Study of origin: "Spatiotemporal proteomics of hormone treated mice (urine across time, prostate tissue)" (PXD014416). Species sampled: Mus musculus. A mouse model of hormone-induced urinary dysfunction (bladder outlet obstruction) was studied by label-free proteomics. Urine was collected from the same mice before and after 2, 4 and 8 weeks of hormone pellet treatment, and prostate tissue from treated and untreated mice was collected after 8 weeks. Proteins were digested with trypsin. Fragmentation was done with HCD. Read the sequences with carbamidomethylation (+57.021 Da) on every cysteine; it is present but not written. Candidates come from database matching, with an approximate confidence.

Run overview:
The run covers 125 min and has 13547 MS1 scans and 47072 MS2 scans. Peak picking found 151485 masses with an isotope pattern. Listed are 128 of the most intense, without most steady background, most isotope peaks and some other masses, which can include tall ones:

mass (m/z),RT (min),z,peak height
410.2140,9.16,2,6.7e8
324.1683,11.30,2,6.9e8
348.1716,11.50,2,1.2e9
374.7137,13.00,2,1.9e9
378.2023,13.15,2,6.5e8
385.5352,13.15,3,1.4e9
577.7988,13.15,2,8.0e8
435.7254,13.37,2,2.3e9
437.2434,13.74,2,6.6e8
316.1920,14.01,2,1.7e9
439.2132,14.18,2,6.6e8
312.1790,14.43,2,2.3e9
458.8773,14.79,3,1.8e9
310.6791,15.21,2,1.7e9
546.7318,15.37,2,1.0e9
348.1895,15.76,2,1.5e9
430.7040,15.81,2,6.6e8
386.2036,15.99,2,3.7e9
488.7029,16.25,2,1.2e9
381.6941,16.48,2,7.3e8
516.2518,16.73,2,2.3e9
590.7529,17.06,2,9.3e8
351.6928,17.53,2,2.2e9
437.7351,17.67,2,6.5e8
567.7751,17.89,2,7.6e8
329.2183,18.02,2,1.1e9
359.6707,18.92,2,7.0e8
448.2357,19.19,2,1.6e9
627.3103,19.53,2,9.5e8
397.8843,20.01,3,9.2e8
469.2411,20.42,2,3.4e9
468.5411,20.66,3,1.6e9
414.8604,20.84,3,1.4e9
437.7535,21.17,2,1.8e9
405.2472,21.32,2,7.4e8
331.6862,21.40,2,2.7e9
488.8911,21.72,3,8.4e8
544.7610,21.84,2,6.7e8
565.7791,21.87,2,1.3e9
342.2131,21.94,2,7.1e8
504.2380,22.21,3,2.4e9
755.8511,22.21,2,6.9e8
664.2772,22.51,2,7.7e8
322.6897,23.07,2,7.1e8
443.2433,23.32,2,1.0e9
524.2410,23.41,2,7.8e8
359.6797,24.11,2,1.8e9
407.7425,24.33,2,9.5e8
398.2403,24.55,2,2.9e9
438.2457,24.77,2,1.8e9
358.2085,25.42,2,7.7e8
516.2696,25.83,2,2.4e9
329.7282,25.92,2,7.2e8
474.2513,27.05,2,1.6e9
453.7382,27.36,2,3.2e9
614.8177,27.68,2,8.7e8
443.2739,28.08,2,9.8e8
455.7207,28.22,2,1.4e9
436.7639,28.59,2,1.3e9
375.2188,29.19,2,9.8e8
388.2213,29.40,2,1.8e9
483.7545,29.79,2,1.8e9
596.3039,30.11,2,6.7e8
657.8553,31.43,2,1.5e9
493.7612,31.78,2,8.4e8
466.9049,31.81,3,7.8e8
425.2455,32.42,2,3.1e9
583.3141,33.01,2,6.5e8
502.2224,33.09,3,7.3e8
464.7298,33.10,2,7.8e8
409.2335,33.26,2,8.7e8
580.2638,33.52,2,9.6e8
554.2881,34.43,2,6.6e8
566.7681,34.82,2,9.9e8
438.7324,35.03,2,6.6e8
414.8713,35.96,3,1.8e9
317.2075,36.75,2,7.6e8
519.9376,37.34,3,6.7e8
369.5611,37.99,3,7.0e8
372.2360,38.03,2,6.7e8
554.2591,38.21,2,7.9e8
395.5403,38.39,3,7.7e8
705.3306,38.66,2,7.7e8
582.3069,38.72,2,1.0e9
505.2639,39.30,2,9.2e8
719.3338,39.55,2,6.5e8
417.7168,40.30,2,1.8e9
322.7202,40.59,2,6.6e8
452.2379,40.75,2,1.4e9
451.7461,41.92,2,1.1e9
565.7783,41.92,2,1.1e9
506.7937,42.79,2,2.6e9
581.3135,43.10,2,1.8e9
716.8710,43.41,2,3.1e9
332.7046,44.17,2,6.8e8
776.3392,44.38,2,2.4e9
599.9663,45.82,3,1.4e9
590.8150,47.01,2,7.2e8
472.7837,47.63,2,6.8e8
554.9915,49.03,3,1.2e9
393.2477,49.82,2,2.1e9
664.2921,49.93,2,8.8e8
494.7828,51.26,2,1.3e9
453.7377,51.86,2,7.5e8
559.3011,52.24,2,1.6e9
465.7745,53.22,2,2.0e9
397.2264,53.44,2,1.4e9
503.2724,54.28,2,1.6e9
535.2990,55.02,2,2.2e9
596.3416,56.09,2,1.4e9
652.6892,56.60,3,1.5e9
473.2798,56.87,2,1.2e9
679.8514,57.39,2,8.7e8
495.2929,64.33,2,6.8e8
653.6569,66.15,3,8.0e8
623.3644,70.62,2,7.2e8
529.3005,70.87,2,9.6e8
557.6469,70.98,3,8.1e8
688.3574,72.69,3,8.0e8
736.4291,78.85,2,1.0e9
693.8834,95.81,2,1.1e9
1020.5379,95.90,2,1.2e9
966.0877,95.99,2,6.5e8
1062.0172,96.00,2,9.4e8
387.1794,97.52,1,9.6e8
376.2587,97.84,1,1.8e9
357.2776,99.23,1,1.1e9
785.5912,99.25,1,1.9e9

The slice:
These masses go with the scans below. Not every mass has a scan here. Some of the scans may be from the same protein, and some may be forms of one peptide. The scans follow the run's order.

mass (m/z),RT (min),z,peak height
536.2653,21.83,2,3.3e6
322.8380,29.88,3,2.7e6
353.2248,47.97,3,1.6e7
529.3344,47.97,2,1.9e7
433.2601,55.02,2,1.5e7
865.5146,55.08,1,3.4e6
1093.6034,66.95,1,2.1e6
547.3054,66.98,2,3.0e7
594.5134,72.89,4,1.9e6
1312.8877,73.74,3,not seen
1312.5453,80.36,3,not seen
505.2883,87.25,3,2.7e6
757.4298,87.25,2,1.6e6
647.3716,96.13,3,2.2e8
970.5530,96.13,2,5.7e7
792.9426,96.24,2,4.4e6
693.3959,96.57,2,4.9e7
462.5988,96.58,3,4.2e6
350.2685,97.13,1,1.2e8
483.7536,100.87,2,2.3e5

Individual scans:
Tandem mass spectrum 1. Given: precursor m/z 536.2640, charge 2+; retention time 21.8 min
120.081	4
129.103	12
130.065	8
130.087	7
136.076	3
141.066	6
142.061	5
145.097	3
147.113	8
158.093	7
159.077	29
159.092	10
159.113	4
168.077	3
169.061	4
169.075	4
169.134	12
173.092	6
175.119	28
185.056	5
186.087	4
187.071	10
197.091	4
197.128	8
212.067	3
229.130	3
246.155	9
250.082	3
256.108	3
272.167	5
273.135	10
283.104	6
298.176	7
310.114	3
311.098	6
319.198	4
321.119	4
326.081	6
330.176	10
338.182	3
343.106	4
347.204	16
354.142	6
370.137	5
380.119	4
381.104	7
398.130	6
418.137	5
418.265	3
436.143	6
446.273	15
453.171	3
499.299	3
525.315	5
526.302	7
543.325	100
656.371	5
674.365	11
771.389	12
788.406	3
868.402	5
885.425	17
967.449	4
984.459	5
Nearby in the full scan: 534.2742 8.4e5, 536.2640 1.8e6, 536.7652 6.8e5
Plausible peptides:
- NWDTHVTAK - moderate
Source protein: Mucin-2 (Fcgbpl1, E9PVG8), if the peptide is right
Ions assigned:
120.081	4	?
129.103	12	y1-H2O
130.065	8	?
130.087	7	y1-NH3
136.076	3	?
141.066	6	?
142.061	5	?
145.097	3	?
147.113	8	y1
158.093	7	?
159.077	29	?
159.092	10	imm(W)
159.113	4	?
168.077	3	?
169.061	4	?
169.075	4	?
169.134	12	?
173.092	6	?
175.119	28	?
185.056	5	?
186.087	4	?
187.071	10	?
197.091	4	?
197.128	8	?
212.067	3	?
229.130	3	?
246.155	9	?
250.082	3	?
256.108	3	?
272.167	5	?
273.135	10	a2
283.104	6	?
298.176	7	?
310.114	3	?
311.098	6	?
319.198	4	y3
321.119	4	?
326.081	6	?
330.176	10	?
338.182	3	?
343.106	4	?
347.204	16	?
354.142	6	?
370.137	5	?
380.119	4	?
381.104	7	?
398.130	6	?
418.137	5	?
418.265	3	y4
436.143	6	?
446.273	15	?
453.171	3	?
499.299	3	?
525.315	5	?
526.302	7	?
543.325	100	?
656.371	5	y6
674.365	11	?
771.389	12	y7
788.406	3	?
868.402	5	?
885.425	17	?
967.449	4	?
984.459	5	?

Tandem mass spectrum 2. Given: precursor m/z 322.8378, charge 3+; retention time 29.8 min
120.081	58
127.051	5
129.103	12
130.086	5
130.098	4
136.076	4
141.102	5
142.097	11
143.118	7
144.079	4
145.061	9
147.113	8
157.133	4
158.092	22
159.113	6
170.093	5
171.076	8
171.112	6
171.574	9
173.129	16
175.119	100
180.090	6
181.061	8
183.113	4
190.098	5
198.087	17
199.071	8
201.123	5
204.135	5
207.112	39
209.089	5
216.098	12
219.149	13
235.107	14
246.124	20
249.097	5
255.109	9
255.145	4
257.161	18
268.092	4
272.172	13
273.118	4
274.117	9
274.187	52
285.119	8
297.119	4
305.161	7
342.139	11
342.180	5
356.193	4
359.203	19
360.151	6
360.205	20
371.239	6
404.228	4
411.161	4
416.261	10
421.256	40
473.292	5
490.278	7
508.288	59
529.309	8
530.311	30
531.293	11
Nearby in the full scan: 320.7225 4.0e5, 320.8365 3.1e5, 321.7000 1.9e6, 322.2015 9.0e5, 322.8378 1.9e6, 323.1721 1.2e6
Plausible peptides:
- GSQSVSFVR - very strong
Source protein: Mucin-2 (Fcgbpl1, E9PVG8)
Ions assigned:
120.081	58	imm(F)
127.051	5	b2-H2O
129.103	12	?
130.086	5	?
130.098	4	?
136.076	4	?
141.102	5	?
142.097	11	?
143.118	7	?
144.079	4	?
145.061	9	b2
147.113	8	?
157.133	4	?
158.092	22	y1-NH3
159.113	6	?
170.093	5	?
171.076	8	?
171.112	6	?
171.574	9	?
173.129	16	?
175.119	100	y1
180.090	6	?
181.061	8	?
183.113	4	?
190.098	5	?
198.087	17	internal SQ-H2O
199.071	8	?
201.123	5	?
204.135	5	?
207.112	39	internal SF-CO
209.089	5	?
216.098	12	internal SQ
219.149	13	?
235.107	14	internal SF
246.124	20	?
249.097	5	?
255.109	9	b3-H2O
255.145	4	?
257.161	18	y2-NH3
268.092	4	?
272.172	13	?
273.118	4	b3
274.117	9	?
274.187	52	y2
285.119	8	?
297.119	4	?
305.161	7	?
342.139	11	b4-H2O
342.180	5	?
356.193	4	?
359.203	19	?
360.151	6	b4
360.205	20	?
371.239	6	?
404.228	4	y3-NH3
411.161	4	?
416.261	10	?
421.256	40	y3
473.292	5	?
490.278	7	y4-H2O
508.288	59	y4
529.309	8	?
530.311	30	?
531.293	11	?

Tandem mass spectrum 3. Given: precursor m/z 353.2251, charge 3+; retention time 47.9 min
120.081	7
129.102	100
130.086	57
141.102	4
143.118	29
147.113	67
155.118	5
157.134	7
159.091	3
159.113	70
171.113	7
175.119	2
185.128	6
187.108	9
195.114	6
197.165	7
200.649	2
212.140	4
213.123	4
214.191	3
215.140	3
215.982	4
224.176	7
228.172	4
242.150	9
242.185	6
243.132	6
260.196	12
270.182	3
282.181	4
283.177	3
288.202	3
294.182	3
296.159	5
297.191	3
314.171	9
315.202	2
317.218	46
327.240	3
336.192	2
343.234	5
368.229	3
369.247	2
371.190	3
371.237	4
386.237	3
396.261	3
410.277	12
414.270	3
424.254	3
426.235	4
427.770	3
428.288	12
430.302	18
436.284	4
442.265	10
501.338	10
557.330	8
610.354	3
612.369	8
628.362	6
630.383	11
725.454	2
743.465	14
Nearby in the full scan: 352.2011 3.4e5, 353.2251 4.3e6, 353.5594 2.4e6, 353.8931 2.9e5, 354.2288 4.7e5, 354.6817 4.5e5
Plausible peptides:
- SVKLEALGIK - very strong
Source protein: Mucin-2 (Fcgbpl1, E9PVG8)
Ions assigned:
120.081	7	?
129.102	100	y1-H2O
130.086	57	y1-NH3
141.102	4	?
143.118	29	internal LG-CO
147.113	67	y1
155.118	5	?
157.134	7	internal AL-CO
159.091	3	?
159.113	70	y3^2
171.113	7	internal LG
175.119	2	?
185.128	6	internal AL
187.108	9	b2
195.114	6	?
197.165	7	?
200.649	2	?
212.140	4	?
213.123	4	?
214.191	3	?
215.140	3	internal LE-CO
215.982	4	?
224.176	7	?
228.172	4	internal VK
242.150	9	internal ALG
242.185	6	y2-H2O
243.132	6	internal LE
260.196	12	y2
270.182	3	?
282.181	4	?
283.177	3	?
288.202	3	?
294.182	3	?
296.159	5	internal LEA-H2O
297.191	3	b3-H2O
314.171	9	internal LEA
315.202	2	b3
317.218	46	y3
327.240	3	?
336.192	2	?
343.234	5	?
368.229	3	?
369.247	2	?
371.190	3	internal EALG
371.237	4	?
386.237	3	?
396.261	3	?
410.277	12	b4-H2O
414.270	3	?
424.254	3	?
426.235	4	?
427.770	3	y8-NH3^2
428.288	12	b4
430.302	18	y4
436.284	4	y8^2
442.265	10	internal KLEA
501.338	10	y5
557.330	8	b5
610.354	3	b6-H2O
612.369	8	y6-H2O
628.362	6	b6
630.383	11	y6
725.454	2	y7-H2O
743.465	14	y7

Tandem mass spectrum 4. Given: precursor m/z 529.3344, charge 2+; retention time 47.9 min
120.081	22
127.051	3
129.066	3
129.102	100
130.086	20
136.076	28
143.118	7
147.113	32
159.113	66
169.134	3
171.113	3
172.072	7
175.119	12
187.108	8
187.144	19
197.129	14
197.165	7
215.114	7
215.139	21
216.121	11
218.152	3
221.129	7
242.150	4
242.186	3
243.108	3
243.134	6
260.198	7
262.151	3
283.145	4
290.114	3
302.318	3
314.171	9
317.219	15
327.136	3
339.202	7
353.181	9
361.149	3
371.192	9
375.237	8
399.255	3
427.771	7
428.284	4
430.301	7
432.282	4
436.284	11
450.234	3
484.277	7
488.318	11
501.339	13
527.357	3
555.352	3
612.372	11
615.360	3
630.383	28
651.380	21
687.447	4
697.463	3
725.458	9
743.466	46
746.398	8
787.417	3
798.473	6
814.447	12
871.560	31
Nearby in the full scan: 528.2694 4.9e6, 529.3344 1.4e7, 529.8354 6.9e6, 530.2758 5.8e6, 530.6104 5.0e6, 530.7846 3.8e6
The same neutral mass as scan 3, in a different charge state and at about the same time. Shared peaks include scan 3's y1, y2, y3, y4, y5, y6, y7 and y8^2.
Plausible peptides:
- SVKLEALGIK - very strong
Source protein: Mucin-2 (Fcgbpl1, E9PVG8)
Ions assigned:
120.081	22	?
127.051	3	?
129.066	3	?
129.102	100	y1-H2O
130.086	20	y1-NH3
136.076	28	?
143.118	7	internal LG-CO
147.113	32	y1
159.113	66	a2
169.134	3	?
171.113	3	internal LG
172.072	7	?
175.119	12	?
187.108	8	b2
187.144	19	?
197.129	14	?
197.165	7	?
215.114	7	?
215.139	21	internal LE-CO
216.121	11	?
218.152	3	?
221.129	7	?
242.150	4	internal ALG
242.186	3	y2-H2O
243.108	3	?
243.134	6	internal LE
260.198	7	y2
262.151	3	?
283.145	4	?
290.114	3	?
302.318	3	?
314.171	9	internal LEA
317.219	15	y3
327.136	3	?
339.202	7	?
353.181	9	?
361.149	3	?
371.192	9	internal EALG
375.237	8	?
399.255	3	?
427.771	7	y8-NH3^2
428.284	4	b4
430.301	7	y4
432.282	4	?
436.284	11	y8^2
450.234	3	?
484.277	7	?
488.318	11	?
501.339	13	y5
527.357	3	?
555.352	3	?
612.372	11	y6-H2O
615.360	3	?
630.383	28	y6
651.380	21	?
687.447	4	?
697.463	3	?
725.458	9	y7-H2O
743.466	46	y7
746.398	8	?
787.417	3	?
798.473	6	b8
814.447	12	?
871.560	31	y8

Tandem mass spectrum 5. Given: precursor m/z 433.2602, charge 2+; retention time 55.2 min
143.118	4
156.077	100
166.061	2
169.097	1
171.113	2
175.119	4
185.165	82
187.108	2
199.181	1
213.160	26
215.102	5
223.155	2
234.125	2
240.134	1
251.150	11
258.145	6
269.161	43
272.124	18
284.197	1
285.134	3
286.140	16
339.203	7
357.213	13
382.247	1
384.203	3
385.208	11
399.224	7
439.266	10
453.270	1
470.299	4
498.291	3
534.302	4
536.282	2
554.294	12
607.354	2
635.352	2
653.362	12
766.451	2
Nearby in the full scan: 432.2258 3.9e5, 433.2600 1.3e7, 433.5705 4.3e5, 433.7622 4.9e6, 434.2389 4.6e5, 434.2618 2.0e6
Plausible peptides:
- VLVDGILH - very strong
Source protein: Mucin-2 (Fcgbpl1, E9PVG8)
Ions assigned:
143.118	4	internal GI-CO
156.077	100	y1
166.061	2	?
169.097	1	?
171.113	2	internal GI
175.119	4	?
185.165	82	a2
187.108	2	internal VD-CO
199.181	1	?
213.160	26	b2
215.102	5	internal VD
223.155	2	?
234.125	2	?
240.134	1	?
251.150	11	y2-H2O
258.145	6	?
269.161	43	y2
272.124	18	internal VDG
284.197	1	internal GIL
285.134	3	?
286.140	16	internal DGI
339.203	7	?
357.213	13	?
382.247	1	y3
384.203	3	?
385.208	11	internal LVDG
399.224	7	internal DGIL
439.266	10	y4
453.270	1	?
470.299	4	?
498.291	3	?
534.302	4	?
536.282	2	y5-H2O
554.294	12	y5
607.354	2	?
635.352	2	y6-H2O
653.362	12	y6
766.451	2	y7

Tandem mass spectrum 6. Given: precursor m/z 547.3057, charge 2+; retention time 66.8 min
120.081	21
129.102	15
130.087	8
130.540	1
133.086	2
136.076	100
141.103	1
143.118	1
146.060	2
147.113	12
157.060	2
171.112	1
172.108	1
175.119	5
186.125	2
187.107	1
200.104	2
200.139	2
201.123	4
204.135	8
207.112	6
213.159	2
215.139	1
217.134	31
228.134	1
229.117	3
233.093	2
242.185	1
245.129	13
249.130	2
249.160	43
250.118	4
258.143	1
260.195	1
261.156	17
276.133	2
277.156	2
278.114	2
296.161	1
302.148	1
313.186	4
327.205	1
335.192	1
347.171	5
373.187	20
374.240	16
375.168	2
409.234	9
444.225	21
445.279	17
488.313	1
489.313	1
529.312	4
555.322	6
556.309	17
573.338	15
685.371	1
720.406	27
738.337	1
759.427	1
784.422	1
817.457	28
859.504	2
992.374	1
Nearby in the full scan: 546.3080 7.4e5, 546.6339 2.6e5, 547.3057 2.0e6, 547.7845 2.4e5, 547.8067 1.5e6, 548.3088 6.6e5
Plausible peptides:
- YLPFQALGGK - very strong
Source protein: Mucin-2 (Fcgbpl1, E9PVG8)
Ions assigned:
120.081	21	imm(F)
129.102	15	y1-H2O
130.087	8	y1-NH3
130.540	1	?
133.086	2	?
136.076	100	imm(Y)
141.103	1	?
143.118	1	internal LG-CO
146.060	2	?
147.113	12	y1
157.060	2	?
171.112	1	internal LG
172.108	1	internal QA-CO
175.119	5	?
186.125	2	y2-H2O
187.107	1	y2-NH3
200.104	2	internal QA
200.139	2	?
201.123	4	?
204.135	8	y2
207.112	6	?
213.159	2	?
215.139	1	?
217.134	31	internal PF-CO
228.134	1	internal LGG
229.117	3	?
233.093	2	?
242.185	1	?
245.129	13	internal PF
249.130	2	?
249.160	43	a2
250.118	4	?
258.143	1	?
260.195	1	?
261.156	17	y3
276.133	2	internal FQ
277.156	2	b2
278.114	2	?
296.161	1	?
302.148	1	?
313.186	4	internal QAL
327.205	1	?
335.192	1	?
347.171	5	internal FQA
373.187	20	internal PFQ
374.240	16	y4
375.168	2	?
409.234	9	y8^2
444.225	21	internal PFQA
445.279	17	y5
488.313	1	?
489.313	1	?
529.312	4	?
555.322	6	?
556.309	17	y6-NH3
573.338	15	y6
685.371	1	?
720.406	27	y7
738.337	1	?
759.427	1	?
784.422	1	?
817.457	28	y8
859.504	2	?
992.374	1	?

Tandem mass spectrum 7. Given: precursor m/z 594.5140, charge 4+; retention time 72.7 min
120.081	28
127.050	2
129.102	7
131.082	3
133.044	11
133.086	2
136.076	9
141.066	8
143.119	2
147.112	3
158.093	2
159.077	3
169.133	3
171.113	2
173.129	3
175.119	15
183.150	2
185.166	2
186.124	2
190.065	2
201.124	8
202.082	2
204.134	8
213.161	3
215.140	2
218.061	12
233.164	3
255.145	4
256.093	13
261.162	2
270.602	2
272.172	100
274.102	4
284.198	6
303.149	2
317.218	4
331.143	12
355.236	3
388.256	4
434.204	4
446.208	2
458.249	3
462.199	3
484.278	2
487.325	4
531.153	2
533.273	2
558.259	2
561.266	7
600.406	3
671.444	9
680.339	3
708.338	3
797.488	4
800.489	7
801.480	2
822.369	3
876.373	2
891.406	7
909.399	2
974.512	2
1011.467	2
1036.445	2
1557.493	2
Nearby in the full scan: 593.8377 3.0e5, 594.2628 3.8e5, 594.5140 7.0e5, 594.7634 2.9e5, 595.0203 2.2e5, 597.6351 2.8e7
Plausible peptides:
- VPSNYFNSVCGLCGNFNGDPR selected as M+1 - strong
Source protein: Mucin-2 (Fcgbpl1, E9PVG8)
Ions assigned:
120.081	28	imm(F)
127.050	2	?
129.102	7	?
131.082	3	?
133.044	11	imm(C(cam))
133.086	2	?
136.076	9	imm(Y)
141.066	8	?
143.119	2	internal GL-CO
147.112	3	?
158.093	2	y1-NH3
159.077	3	?
169.133	3	a2
171.113	2	internal GL
173.129	3	?
175.119	15	y1
183.150	2	?
185.166	2	?
186.124	2	?
190.065	2	internal CG-CO
201.124	8	?
202.082	2	internal SN
204.134	8	?
213.161	3	?
215.140	2	?
218.061	12	internal CG
233.164	3	?
255.145	4	y2-NH3
256.093	13	?
261.162	2	?
270.602	2	?
272.172	100	y2
274.102	4	?
284.198	6	?
303.149	2	?
317.218	4	?
331.143	12	internal CGL
355.236	3	?
388.256	4	?
434.204	4	?
446.208	2	?
458.249	3	?
462.199	3	internal PSNY
484.278	2	?
487.325	4	?
531.153	2	?
533.273	2	a5
558.259	2	y5
561.266	7	b5
600.406	3	?
671.444	9	?
680.339	3	a6
708.338	3	b6
797.488	4	?
800.489	7	?
801.480	2	?
822.369	3	b7
876.373	2	?
891.406	7	b8-H2O
909.399	2	b8
974.512	2	?
1011.467	2	?
1036.445	2	y9
1557.493	2	?

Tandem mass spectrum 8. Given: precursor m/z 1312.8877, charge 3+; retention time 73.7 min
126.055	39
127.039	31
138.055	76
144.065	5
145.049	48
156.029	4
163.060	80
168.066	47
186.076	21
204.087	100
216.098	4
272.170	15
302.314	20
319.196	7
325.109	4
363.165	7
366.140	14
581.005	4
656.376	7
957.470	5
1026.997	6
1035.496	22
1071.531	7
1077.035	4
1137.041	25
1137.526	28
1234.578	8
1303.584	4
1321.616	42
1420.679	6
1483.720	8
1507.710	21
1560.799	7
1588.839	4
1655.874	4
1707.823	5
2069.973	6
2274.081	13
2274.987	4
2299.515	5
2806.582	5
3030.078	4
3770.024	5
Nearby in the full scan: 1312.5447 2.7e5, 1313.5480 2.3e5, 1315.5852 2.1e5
Plausible peptides:
- TN[Glycan:HexNAc2Hex9]FSLSVSYNWDTHVTAK selected as M+2 - strong
Source protein: Mucin-2 (Fcgbpl1, E9PVG8)
Ions assigned:
126.055	39	?
127.039	31	?
138.055	76	ox HexNAc fragment
144.065	5	ox HexNAc fragment
145.049	48	?
156.029	4	?
163.060	80	?
168.066	47	ox HexNAc-2H2O
186.076	21	ox HexNAc-H2O
204.087	100	ox HexNAc
216.098	4	b2
272.170	15	?
302.314	20	?
319.196	7	y3
325.109	4	?
363.165	7	b3
366.140	14	ox HexHexNAc
581.005	4	?
656.376	7	y6
957.470	5	y8
1026.997	6	?
1035.496	22	Y0^2
1071.531	7	y9
1077.035	4	?
1137.041	25	Y1^2
1137.526	28	?
1234.578	8	y10
1303.584	4	?
1321.616	42	y11
1420.679	6	y12
1483.720	8	?
1507.710	21	y13
1560.799	7	?
1588.839	4	?
1655.874	4	?
1707.823	5	y15
2069.973	6	Y0
2274.081	13	?
2274.987	4	?
2299.515	5	?
2806.582	5	?
3030.078	4	?
3770.024	5	?

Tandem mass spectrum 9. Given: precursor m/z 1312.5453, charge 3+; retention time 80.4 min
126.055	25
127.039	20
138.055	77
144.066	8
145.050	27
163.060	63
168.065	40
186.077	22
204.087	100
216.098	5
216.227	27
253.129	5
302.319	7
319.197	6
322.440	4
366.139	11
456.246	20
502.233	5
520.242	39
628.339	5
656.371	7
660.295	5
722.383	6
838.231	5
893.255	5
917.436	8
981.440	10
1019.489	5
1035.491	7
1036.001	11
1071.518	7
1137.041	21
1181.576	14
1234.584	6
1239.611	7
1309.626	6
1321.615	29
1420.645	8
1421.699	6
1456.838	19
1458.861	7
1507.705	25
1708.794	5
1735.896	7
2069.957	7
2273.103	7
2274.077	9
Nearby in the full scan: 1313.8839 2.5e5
Plausible peptides:
- TN[Glycan:HexNAc2Hex9]FSLSVSYNWDTHVTAK selected as M+1 - strong
Source protein: Mucin-2 (Fcgbpl1, E9PVG8)
Ions assigned:
126.055	25	?
127.039	20	?
138.055	77	ox HexNAc fragment
144.066	8	ox HexNAc fragment
145.050	27	?
163.060	63	?
168.065	40	ox HexNAc-2H2O
186.077	22	ox HexNAc-H2O
204.087	100	ox HexNAc
216.098	5	b2
216.227	27	?
253.129	5	?
302.319	7	?
319.197	6	y3
322.440	4	?
366.139	11	ox HexHexNAc
456.246	20	?
502.233	5	?
520.242	39	?
628.339	5	?
656.371	7	y6
660.295	5	?
722.383	6	?
838.231	5	?
893.255	5	?
917.436	8	?
981.440	10	?
1019.489	5	?
1035.491	7	Y0^2
1036.001	11	Y0^2 iso1
1071.518	7	y9
1137.041	21	Y1^2
1181.576	14	?
1234.584	6	y10
1239.611	7	?
1309.626	6	?
1321.615	29	y11
1420.645	8	?
1421.699	6	?
1456.838	19	?
1458.861	7	?
1507.705	25	y13
1708.794	5	?
1735.896	7	?
2069.957	7	?
2273.103	7	?
2274.077	9	?

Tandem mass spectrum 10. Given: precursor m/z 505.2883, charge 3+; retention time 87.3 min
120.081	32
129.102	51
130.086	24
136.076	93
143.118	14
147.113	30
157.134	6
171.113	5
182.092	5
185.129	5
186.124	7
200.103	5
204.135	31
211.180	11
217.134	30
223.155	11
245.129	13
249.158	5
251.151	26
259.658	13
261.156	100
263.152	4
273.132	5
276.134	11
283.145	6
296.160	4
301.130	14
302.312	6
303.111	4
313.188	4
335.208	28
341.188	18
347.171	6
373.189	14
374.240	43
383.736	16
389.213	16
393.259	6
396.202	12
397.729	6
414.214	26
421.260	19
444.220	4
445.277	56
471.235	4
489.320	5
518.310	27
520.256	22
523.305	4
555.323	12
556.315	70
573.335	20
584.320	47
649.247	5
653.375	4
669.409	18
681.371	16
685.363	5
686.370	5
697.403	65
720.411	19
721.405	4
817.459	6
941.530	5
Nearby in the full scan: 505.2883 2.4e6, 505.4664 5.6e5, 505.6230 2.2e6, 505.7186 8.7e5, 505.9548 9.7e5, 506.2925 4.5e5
Against scan 6, this peptide measures about 420.25 Da heavier. Recurring here: that scan's y1, y2, y3, y4, y5, y6, y7 and y8. Moved by the same mass: scan 6's b2 to 697.403 (b6 here).
Plausible peptides:
- GILHYLPFQALGGK - very strong
Source protein: Mucin-2 (Fcgbpl1, E9PVG8)
Ions assigned:
120.081	32	imm(F)
129.102	51	y1-H2O
130.086	24	y1-NH3
136.076	93	imm(Y)
143.118	14	a2
147.113	30	y1
157.134	6	internal AL-CO
171.113	5	b2
182.092	5	?
185.129	5	internal AL
186.124	7	y2-H2O
200.103	5	internal QA
204.135	31	y2
211.180	11	?
217.134	30	internal PF-CO
223.155	11	internal LH-CO
245.129	13	internal PF
249.158	5	?
251.151	26	internal LH
259.658	13	?
261.156	100	y3
263.152	4	?
273.132	5	internal HY-CO
276.134	11	internal FQ
283.145	6	?
296.160	4	?
301.130	14	internal HY
302.312	6	?
303.111	4	?
313.188	4	internal QAL
335.208	28	?
341.188	18	?
347.171	6	internal FQA
373.189	14	internal PFQ
374.240	43	y4
383.736	16	?
389.213	16	?
393.259	6	a4
396.202	12	?
397.729	6	b7^2
414.214	26	internal LHY
421.260	19	b4
444.220	4	?
445.277	56	y5
471.235	4	?
489.320	5	?
518.310	27	?
520.256	22	?
523.305	4	?
555.323	12	?
556.315	70	y6-NH3
573.335	20	y6
584.320	47	b5
649.247	5	?
653.375	4	?
669.409	18	a6
681.371	16	?
685.363	5	?
686.370	5	?
697.403	65	b6
720.411	19	y7
721.405	4	?
817.459	6	y8
941.530	5	b8

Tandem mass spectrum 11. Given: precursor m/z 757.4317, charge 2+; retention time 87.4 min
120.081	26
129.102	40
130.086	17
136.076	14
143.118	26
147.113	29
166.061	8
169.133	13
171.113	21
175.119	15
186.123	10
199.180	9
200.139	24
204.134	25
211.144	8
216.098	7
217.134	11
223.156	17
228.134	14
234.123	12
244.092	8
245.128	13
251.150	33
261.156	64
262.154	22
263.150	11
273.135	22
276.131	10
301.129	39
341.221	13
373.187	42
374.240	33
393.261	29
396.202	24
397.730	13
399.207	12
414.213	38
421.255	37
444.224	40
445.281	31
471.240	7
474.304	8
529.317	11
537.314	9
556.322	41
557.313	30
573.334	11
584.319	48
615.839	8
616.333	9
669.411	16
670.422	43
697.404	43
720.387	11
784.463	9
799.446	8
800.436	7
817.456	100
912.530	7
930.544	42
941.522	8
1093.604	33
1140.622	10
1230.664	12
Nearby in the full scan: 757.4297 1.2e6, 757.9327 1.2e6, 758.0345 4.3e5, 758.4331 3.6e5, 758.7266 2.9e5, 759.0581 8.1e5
The same neutral mass as scan 10, in a different charge state and at about the same time. Shared peaks include that scan's b8, y1, y2, y3, y4, y5, y6 and y8.
Plausible peptides:
- GILHYLPFQALGGK - very strong
Source protein: Mucin-2 (Fcgbpl1, E9PVG8)
Ions assigned:
120.081	26	imm(F)
129.102	40	y1-H2O
130.086	17	y1-NH3
136.076	14	imm(Y)
143.118	26	a2
147.113	29	y1
166.061	8	?
169.133	13	?
171.113	21	b2
175.119	15	?
186.123	10	y2-H2O
199.180	9	?
200.139	24	?
204.134	25	y2
211.144	8	internal LP
216.098	7	?
217.134	11	internal PF-CO
223.156	17	internal LH-CO
228.134	14	internal LGG
234.123	12	?
244.092	8	?
245.128	13	internal PF
251.150	33	internal LH
261.156	64	y3
262.154	22	?
263.150	11	?
273.135	22	internal HY-CO
276.131	10	?
301.129	39	internal HY
341.221	13	?
373.187	42	internal PFQ
374.240	33	y4
393.261	29	a4
396.202	24	?
397.730	13	b7^2
399.207	12	?
414.213	38	internal LHY
421.255	37	b4
444.224	40	internal PFQA
445.281	31	y5
471.240	7	?
474.304	8	?
529.317	11	?
537.314	9	?
556.322	41	a5
557.313	30	internal PFQAL
573.334	11	y6
584.319	48	b5
615.839	8	y11^2
616.333	9	?
669.411	16	a6
670.422	43	?
697.404	43	b6
720.387	11	?
784.463	9	?
799.446	8	?
800.436	7	y8-NH3
817.456	100	y8
912.530	7	?
930.544	42	y9
941.522	8	b8
1093.604	33	y10
1140.622	10	b10
1230.664	12	y11

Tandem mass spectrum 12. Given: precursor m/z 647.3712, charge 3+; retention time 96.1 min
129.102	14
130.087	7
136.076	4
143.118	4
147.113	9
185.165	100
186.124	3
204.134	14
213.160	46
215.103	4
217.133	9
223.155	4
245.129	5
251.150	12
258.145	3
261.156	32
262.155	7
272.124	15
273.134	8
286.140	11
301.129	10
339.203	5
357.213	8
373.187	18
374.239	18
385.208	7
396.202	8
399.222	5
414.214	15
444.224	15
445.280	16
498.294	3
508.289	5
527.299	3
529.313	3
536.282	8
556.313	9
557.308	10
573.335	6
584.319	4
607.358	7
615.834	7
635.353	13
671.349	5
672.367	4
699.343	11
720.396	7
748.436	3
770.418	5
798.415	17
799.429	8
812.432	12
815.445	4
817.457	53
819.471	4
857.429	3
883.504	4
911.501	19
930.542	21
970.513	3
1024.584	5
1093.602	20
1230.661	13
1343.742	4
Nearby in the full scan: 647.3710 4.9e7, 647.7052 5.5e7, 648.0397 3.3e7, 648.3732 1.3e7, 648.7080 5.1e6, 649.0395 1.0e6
Relative to scan 11, the neutral mass is about 426.24 Da heavier. The peaks in common include scan 11's y4, y5, y6, y8, y9, y10, y11 and y11^2.
Plausible peptides:
- VLVDGILHYLPFQALGGK - very strong
Source protein: Mucin-2 (Fcgbpl1, E9PVG8)
Ions assigned:
129.102	14	y1-H2O
130.087	7	y1-NH3
136.076	4	imm(Y)
143.118	4	?
147.113	9	y1
185.165	100	a2
186.124	3	y2-H2O
204.134	14	y2
213.160	46	b2
215.103	4	internal VD
217.133	9	internal PF-CO
223.155	4	internal LH-CO
245.129	5	internal PF
251.150	12	internal LH
258.145	3	?
261.156	32	y3
262.155	7	?
272.124	15	internal VDG
273.134	8	internal HY-CO
286.140	11	internal DGI
301.129	10	internal HY
339.203	5	?
357.213	8	y4-NH3
373.187	18	internal PFQ
374.239	18	y4
385.208	7	internal LVDG
396.202	8	?
399.222	5	internal DGIL
414.214	15	internal LHY
444.224	15	internal PFQA
445.280	16	y5
498.294	3	?
508.289	5	?
527.299	3	internal ILHY
529.313	3	?
536.282	8	?
556.313	9	y6-NH3
557.308	10	internal PFQAL
573.335	6	y6
584.319	4	?
607.358	7	?
615.834	7	y11^2
635.353	13	?
671.349	5	?
672.367	4	?
699.343	11	?
720.396	7	y7
748.436	3	?
770.418	5	?
798.415	17	?
799.429	8	?
812.432	12	?
815.445	4	?
817.457	53	y8
819.471	4	?
857.429	3	?
883.504	4	?
911.501	19	?
930.542	21	y9
970.513	3	?
1024.584	5	?
1093.602	20	y10
1230.661	13	y11
1343.742	4	y12

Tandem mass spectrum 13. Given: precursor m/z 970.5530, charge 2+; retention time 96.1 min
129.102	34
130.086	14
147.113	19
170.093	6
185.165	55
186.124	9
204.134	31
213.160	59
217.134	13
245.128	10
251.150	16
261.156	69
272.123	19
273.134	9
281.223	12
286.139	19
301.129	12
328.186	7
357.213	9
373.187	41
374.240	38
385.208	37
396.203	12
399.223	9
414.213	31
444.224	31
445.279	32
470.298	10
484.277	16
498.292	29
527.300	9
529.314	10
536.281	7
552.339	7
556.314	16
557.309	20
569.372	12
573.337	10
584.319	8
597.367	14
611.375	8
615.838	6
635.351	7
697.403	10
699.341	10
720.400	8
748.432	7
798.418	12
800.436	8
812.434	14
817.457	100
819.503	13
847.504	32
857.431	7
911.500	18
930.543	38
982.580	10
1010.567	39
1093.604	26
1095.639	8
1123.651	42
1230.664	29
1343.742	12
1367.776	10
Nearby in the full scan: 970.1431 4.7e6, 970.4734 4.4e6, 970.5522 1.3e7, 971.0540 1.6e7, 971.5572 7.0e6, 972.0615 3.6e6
The same neutral mass as scan 12, in a different charge state and at about the same time. The peaks in common include that scan's y6, y7, y8, y9, y10, y11, y11^2 and y12.
Plausible peptides:
- VLVDGILHYLPFQALGGK - very strong
Source protein: Mucin-2 (Fcgbpl1, E9PVG8)
Ions assigned:
129.102	34	y1-H2O
130.086	14	y1-NH3
147.113	19	y1
170.093	6	?
185.165	55	a2
186.124	9	y2-H2O
204.134	31	y2
213.160	59	b2
217.134	13	internal PF-CO
245.128	10	internal PF
251.150	16	internal LH
261.156	69	y3
272.123	19	internal VDG
273.134	9	internal HY-CO
281.223	12	?
286.139	19	internal DGI
301.129	12	internal HY
328.186	7	internal LVD
357.213	9	y4-NH3
373.187	41	internal PFQ
374.240	38	y4
385.208	37	internal LVDG
396.203	12	?
399.223	9	internal DGIL
414.213	31	internal LHY
444.224	31	internal PFQA
445.279	32	y5
470.298	10	?
484.277	16	b5
498.292	29	?
527.300	9	internal ILHY
529.314	10	?
536.281	7	?
552.339	7	?
556.314	16	y6-NH3
557.309	20	internal PFQAL
569.372	12	?
573.337	10	y6
584.319	8	?
597.367	14	b6
611.375	8	?
615.838	6	y11^2
635.351	7	?
697.403	10	?
699.341	10	?
720.400	8	y7
748.432	7	?
798.418	12	?
800.436	8	y8-NH3
812.434	14	?
817.457	100	y8
819.503	13	?
847.504	32	b8
857.431	7	?
911.500	18	?
930.543	38	y9
982.580	10	?
1010.567	39	b9
1093.604	26	y10
1095.639	8	?
1123.651	42	b10
1230.664	29	y11
1343.742	12	y12
1367.776	10	b12

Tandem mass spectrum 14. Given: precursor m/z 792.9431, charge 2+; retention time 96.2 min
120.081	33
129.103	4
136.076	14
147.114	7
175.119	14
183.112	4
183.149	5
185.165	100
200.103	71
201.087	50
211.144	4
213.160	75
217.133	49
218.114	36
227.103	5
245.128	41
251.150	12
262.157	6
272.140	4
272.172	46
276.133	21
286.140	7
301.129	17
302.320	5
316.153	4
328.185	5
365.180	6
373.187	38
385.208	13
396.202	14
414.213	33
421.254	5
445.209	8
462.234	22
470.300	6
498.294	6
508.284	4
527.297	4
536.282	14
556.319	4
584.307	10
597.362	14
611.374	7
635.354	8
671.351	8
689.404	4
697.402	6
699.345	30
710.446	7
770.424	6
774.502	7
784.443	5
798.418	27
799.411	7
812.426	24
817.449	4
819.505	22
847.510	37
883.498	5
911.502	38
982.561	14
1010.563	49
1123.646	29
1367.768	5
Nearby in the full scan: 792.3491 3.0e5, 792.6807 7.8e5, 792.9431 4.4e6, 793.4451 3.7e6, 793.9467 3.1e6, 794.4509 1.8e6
Compared with scan 13, the neutral mass is about 355.22 Da lighter. Shared peaks include scan 13's b2, b6, b8, b9, b10 and b12. Shifted by that mass: scan 13's y6 to 218.114 (y2 here), y7 to 365.180 (y3 here), y8 to 462.234 (y4 here).
Plausible peptides:
- VLVDGILHYLPFQA - very strong
Source protein: Mucin-2 (Fcgbpl1, E9PVG8)
Ions assigned:
120.081	33	imm(F)
129.103	4	?
136.076	14	imm(Y)
147.114	7	?
175.119	14	?
183.112	4	?
183.149	5	internal LP-CO
185.165	100	a2
200.103	71	y2-H2O
201.087	50	y2-NH3
211.144	4	internal LP
213.160	75	b2
217.133	49	internal PF-CO
218.114	36	y2
227.103	5	?
245.128	41	internal PF
251.150	12	internal LH
262.157	6	?
272.140	4	?
272.172	46	?
276.133	21	internal FQ
286.140	7	internal DGI
301.129	17	internal HY
302.320	5	?
316.153	4	?
328.185	5	internal LVD
365.180	6	y3
373.187	38	internal PFQ
385.208	13	internal LVDG
396.202	14	?
414.213	33	internal LHY
421.254	5	internal GILH
445.209	8	y4-NH3
462.234	22	y4
470.300	6	?
498.294	6	?
508.284	4	?
527.297	4	internal ILHY
536.282	14	?
556.319	4	?
584.307	10	?
597.362	14	b6
611.374	7	?
635.354	8	?
671.351	8	?
689.404	4	?
697.402	6	?
699.345	30	?
710.446	7	b7
770.424	6	?
774.502	7	?
784.443	5	parent-NH3^2
798.418	27	?
799.411	7	?
812.426	24	?
817.449	4	?
819.505	22	a8
847.510	37	b8
883.498	5	?
911.502	38	?
982.561	14	?
1010.563	49	b9
1123.646	29	b10
1367.768	5	b12

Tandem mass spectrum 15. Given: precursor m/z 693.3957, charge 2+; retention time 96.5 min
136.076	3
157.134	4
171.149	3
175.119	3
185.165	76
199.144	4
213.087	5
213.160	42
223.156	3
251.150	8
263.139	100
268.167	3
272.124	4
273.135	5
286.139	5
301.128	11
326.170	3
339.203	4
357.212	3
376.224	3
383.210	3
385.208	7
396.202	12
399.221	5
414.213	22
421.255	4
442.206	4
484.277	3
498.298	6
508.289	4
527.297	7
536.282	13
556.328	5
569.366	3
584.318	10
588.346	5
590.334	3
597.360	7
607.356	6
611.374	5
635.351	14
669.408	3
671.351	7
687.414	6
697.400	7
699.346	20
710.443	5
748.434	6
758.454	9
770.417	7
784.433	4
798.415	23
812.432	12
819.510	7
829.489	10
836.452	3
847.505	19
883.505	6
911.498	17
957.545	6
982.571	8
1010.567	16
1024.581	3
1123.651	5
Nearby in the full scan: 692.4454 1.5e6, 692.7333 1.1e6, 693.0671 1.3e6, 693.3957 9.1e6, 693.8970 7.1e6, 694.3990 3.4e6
Relative to scan 14, this peptide measures about 199.09 Da lighter. Recurring here: scan 14's b2, b6, b7, b8, b9 and b10. Moved by the same mass: that scan's y4 to 263.139 (y2 here).
Plausible peptides:
- VLVDGILHYLPF - very strong
Source protein: Mucin-2 (Fcgbpl1, E9PVG8)
Ions assigned:
136.076	3	imm(Y)
157.134	4	?
171.149	3	?
175.119	3	?
185.165	76	a2
199.144	4	?
213.087	5	?
213.160	42	b2
223.156	3	internal LH-CO
251.150	8	internal LH
263.139	100	y2
268.167	3	?
272.124	4	internal VDG
273.135	5	internal HY-CO
286.139	5	internal DGI
301.128	11	internal HY
326.170	3	?
339.203	4	?
357.212	3	?
376.224	3	y3
383.210	3	?
385.208	7	internal LVDG
396.202	12	?
399.221	5	internal DGIL
414.213	22	internal LHY
421.255	4	internal GILH
442.206	4	?
484.277	3	b5
498.298	6	?
508.289	4	?
527.297	7	internal ILHY
536.282	13	?
556.328	5	?
569.366	3	a6
584.318	10	?
588.346	5	?
590.334	3	?
597.360	7	b6
607.356	6	?
611.374	5	?
635.351	14	?
669.408	3	?
671.351	7	?
687.414	6	?
697.400	7	?
699.346	20	?
710.443	5	b7
748.434	6	?
758.454	9	?
770.417	7	?
784.433	4	?
798.415	23	?
812.432	12	?
819.510	7	a8
829.489	10	b8-H2O
836.452	3	?
847.505	19	b8
883.505	6	?
911.498	17	?
957.545	6	?
982.571	8	a9
1010.567	16	b9
1024.581	3	?
1123.651	5	b10

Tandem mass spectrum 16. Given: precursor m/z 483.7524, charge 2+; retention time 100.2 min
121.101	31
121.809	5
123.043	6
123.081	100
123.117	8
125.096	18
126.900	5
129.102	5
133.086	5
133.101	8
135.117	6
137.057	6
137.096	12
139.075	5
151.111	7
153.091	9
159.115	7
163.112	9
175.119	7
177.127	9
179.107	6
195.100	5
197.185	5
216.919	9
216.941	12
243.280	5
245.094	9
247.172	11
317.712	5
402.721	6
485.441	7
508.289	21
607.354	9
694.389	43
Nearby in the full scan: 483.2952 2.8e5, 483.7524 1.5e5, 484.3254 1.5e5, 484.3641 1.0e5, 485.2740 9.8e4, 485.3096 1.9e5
Plausible peptides:
- GSQSVSFVR - very strong
Source protein: Mucin-2 (Fcgbpl1, E9PVG8)
Ions assigned:
121.101	31	?
121.809	5	?
123.043	6	?
123.081	100	?
123.117	8	?
125.096	18	?
126.900	5	?
129.102	5	?
133.086	5	?
133.101	8	?
135.117	6	?
137.057	6	?
137.096	12	?
139.075	5	?
151.111	7	?
153.091	9	?
159.115	7	?
163.112	9	?
175.119	7	y1
177.127	9	?
179.107	6	?
195.100	5	?
197.185	5	?
216.919	9	?
216.941	12	?
243.280	5	?
245.094	9	?
247.172	11	?
317.712	5	?
402.721	6	y7-H2O^2
485.441	7	?
508.289	21	y4
607.354	9	y5
694.389	43	y6

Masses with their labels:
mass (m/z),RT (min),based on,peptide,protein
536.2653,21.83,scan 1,NWDTHVTAK (uncertain),"Fcgbpl1, if the peptide is right"
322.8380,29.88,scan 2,GSQSVSFVR,Fcgbpl1
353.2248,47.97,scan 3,SVKLEALGIK,Fcgbpl1
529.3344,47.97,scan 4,SVKLEALGIK,Fcgbpl1
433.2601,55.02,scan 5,VLVDGILH,Fcgbpl1
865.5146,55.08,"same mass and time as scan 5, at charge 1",VLVDGILH,Fcgbpl1
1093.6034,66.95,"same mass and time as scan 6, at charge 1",YLPFQALGGK,Fcgbpl1
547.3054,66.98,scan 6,YLPFQALGGK,Fcgbpl1
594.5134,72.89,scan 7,VPSNYFNSVCGLCGNFNGDPR selected as M+1,Fcgbpl1
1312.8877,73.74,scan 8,TN[Glycan:HexNAc2Hex9]FSLSVSYNWDTHVTAK selected as M+2,Fcgbpl1
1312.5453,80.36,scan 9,TN[Glycan:HexNAc2Hex9]FSLSVSYNWDTHVTAK selected as M+1,Fcgbpl1
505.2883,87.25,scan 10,GILHYLPFQALGGK,Fcgbpl1
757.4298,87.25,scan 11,GILHYLPFQALGGK,Fcgbpl1
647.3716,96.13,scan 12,VLVDGILHYLPFQALGGK,Fcgbpl1
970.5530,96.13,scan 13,VLVDGILHYLPFQALGGK,Fcgbpl1
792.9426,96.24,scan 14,VLVDGILHYLPFQA,Fcgbpl1
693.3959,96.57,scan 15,VLVDGILHYLPF,Fcgbpl1
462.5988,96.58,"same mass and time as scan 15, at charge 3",VLVDGILHYLPF,Fcgbpl1
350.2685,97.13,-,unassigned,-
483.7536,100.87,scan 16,GSQSVSFVR,Fcgbpl1

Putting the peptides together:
- Scans 2, 3, 4, 5, 6, 7, 8, 9, 10, 11, 12, 13, 14, 15 and 16: 10 peptides of Mucin-2 (Fcgbpl1, E9PVG8). These scans cover residues 497-515, 526-543 and 557-595 of its 2581 residues. Scan 1 may belong here too.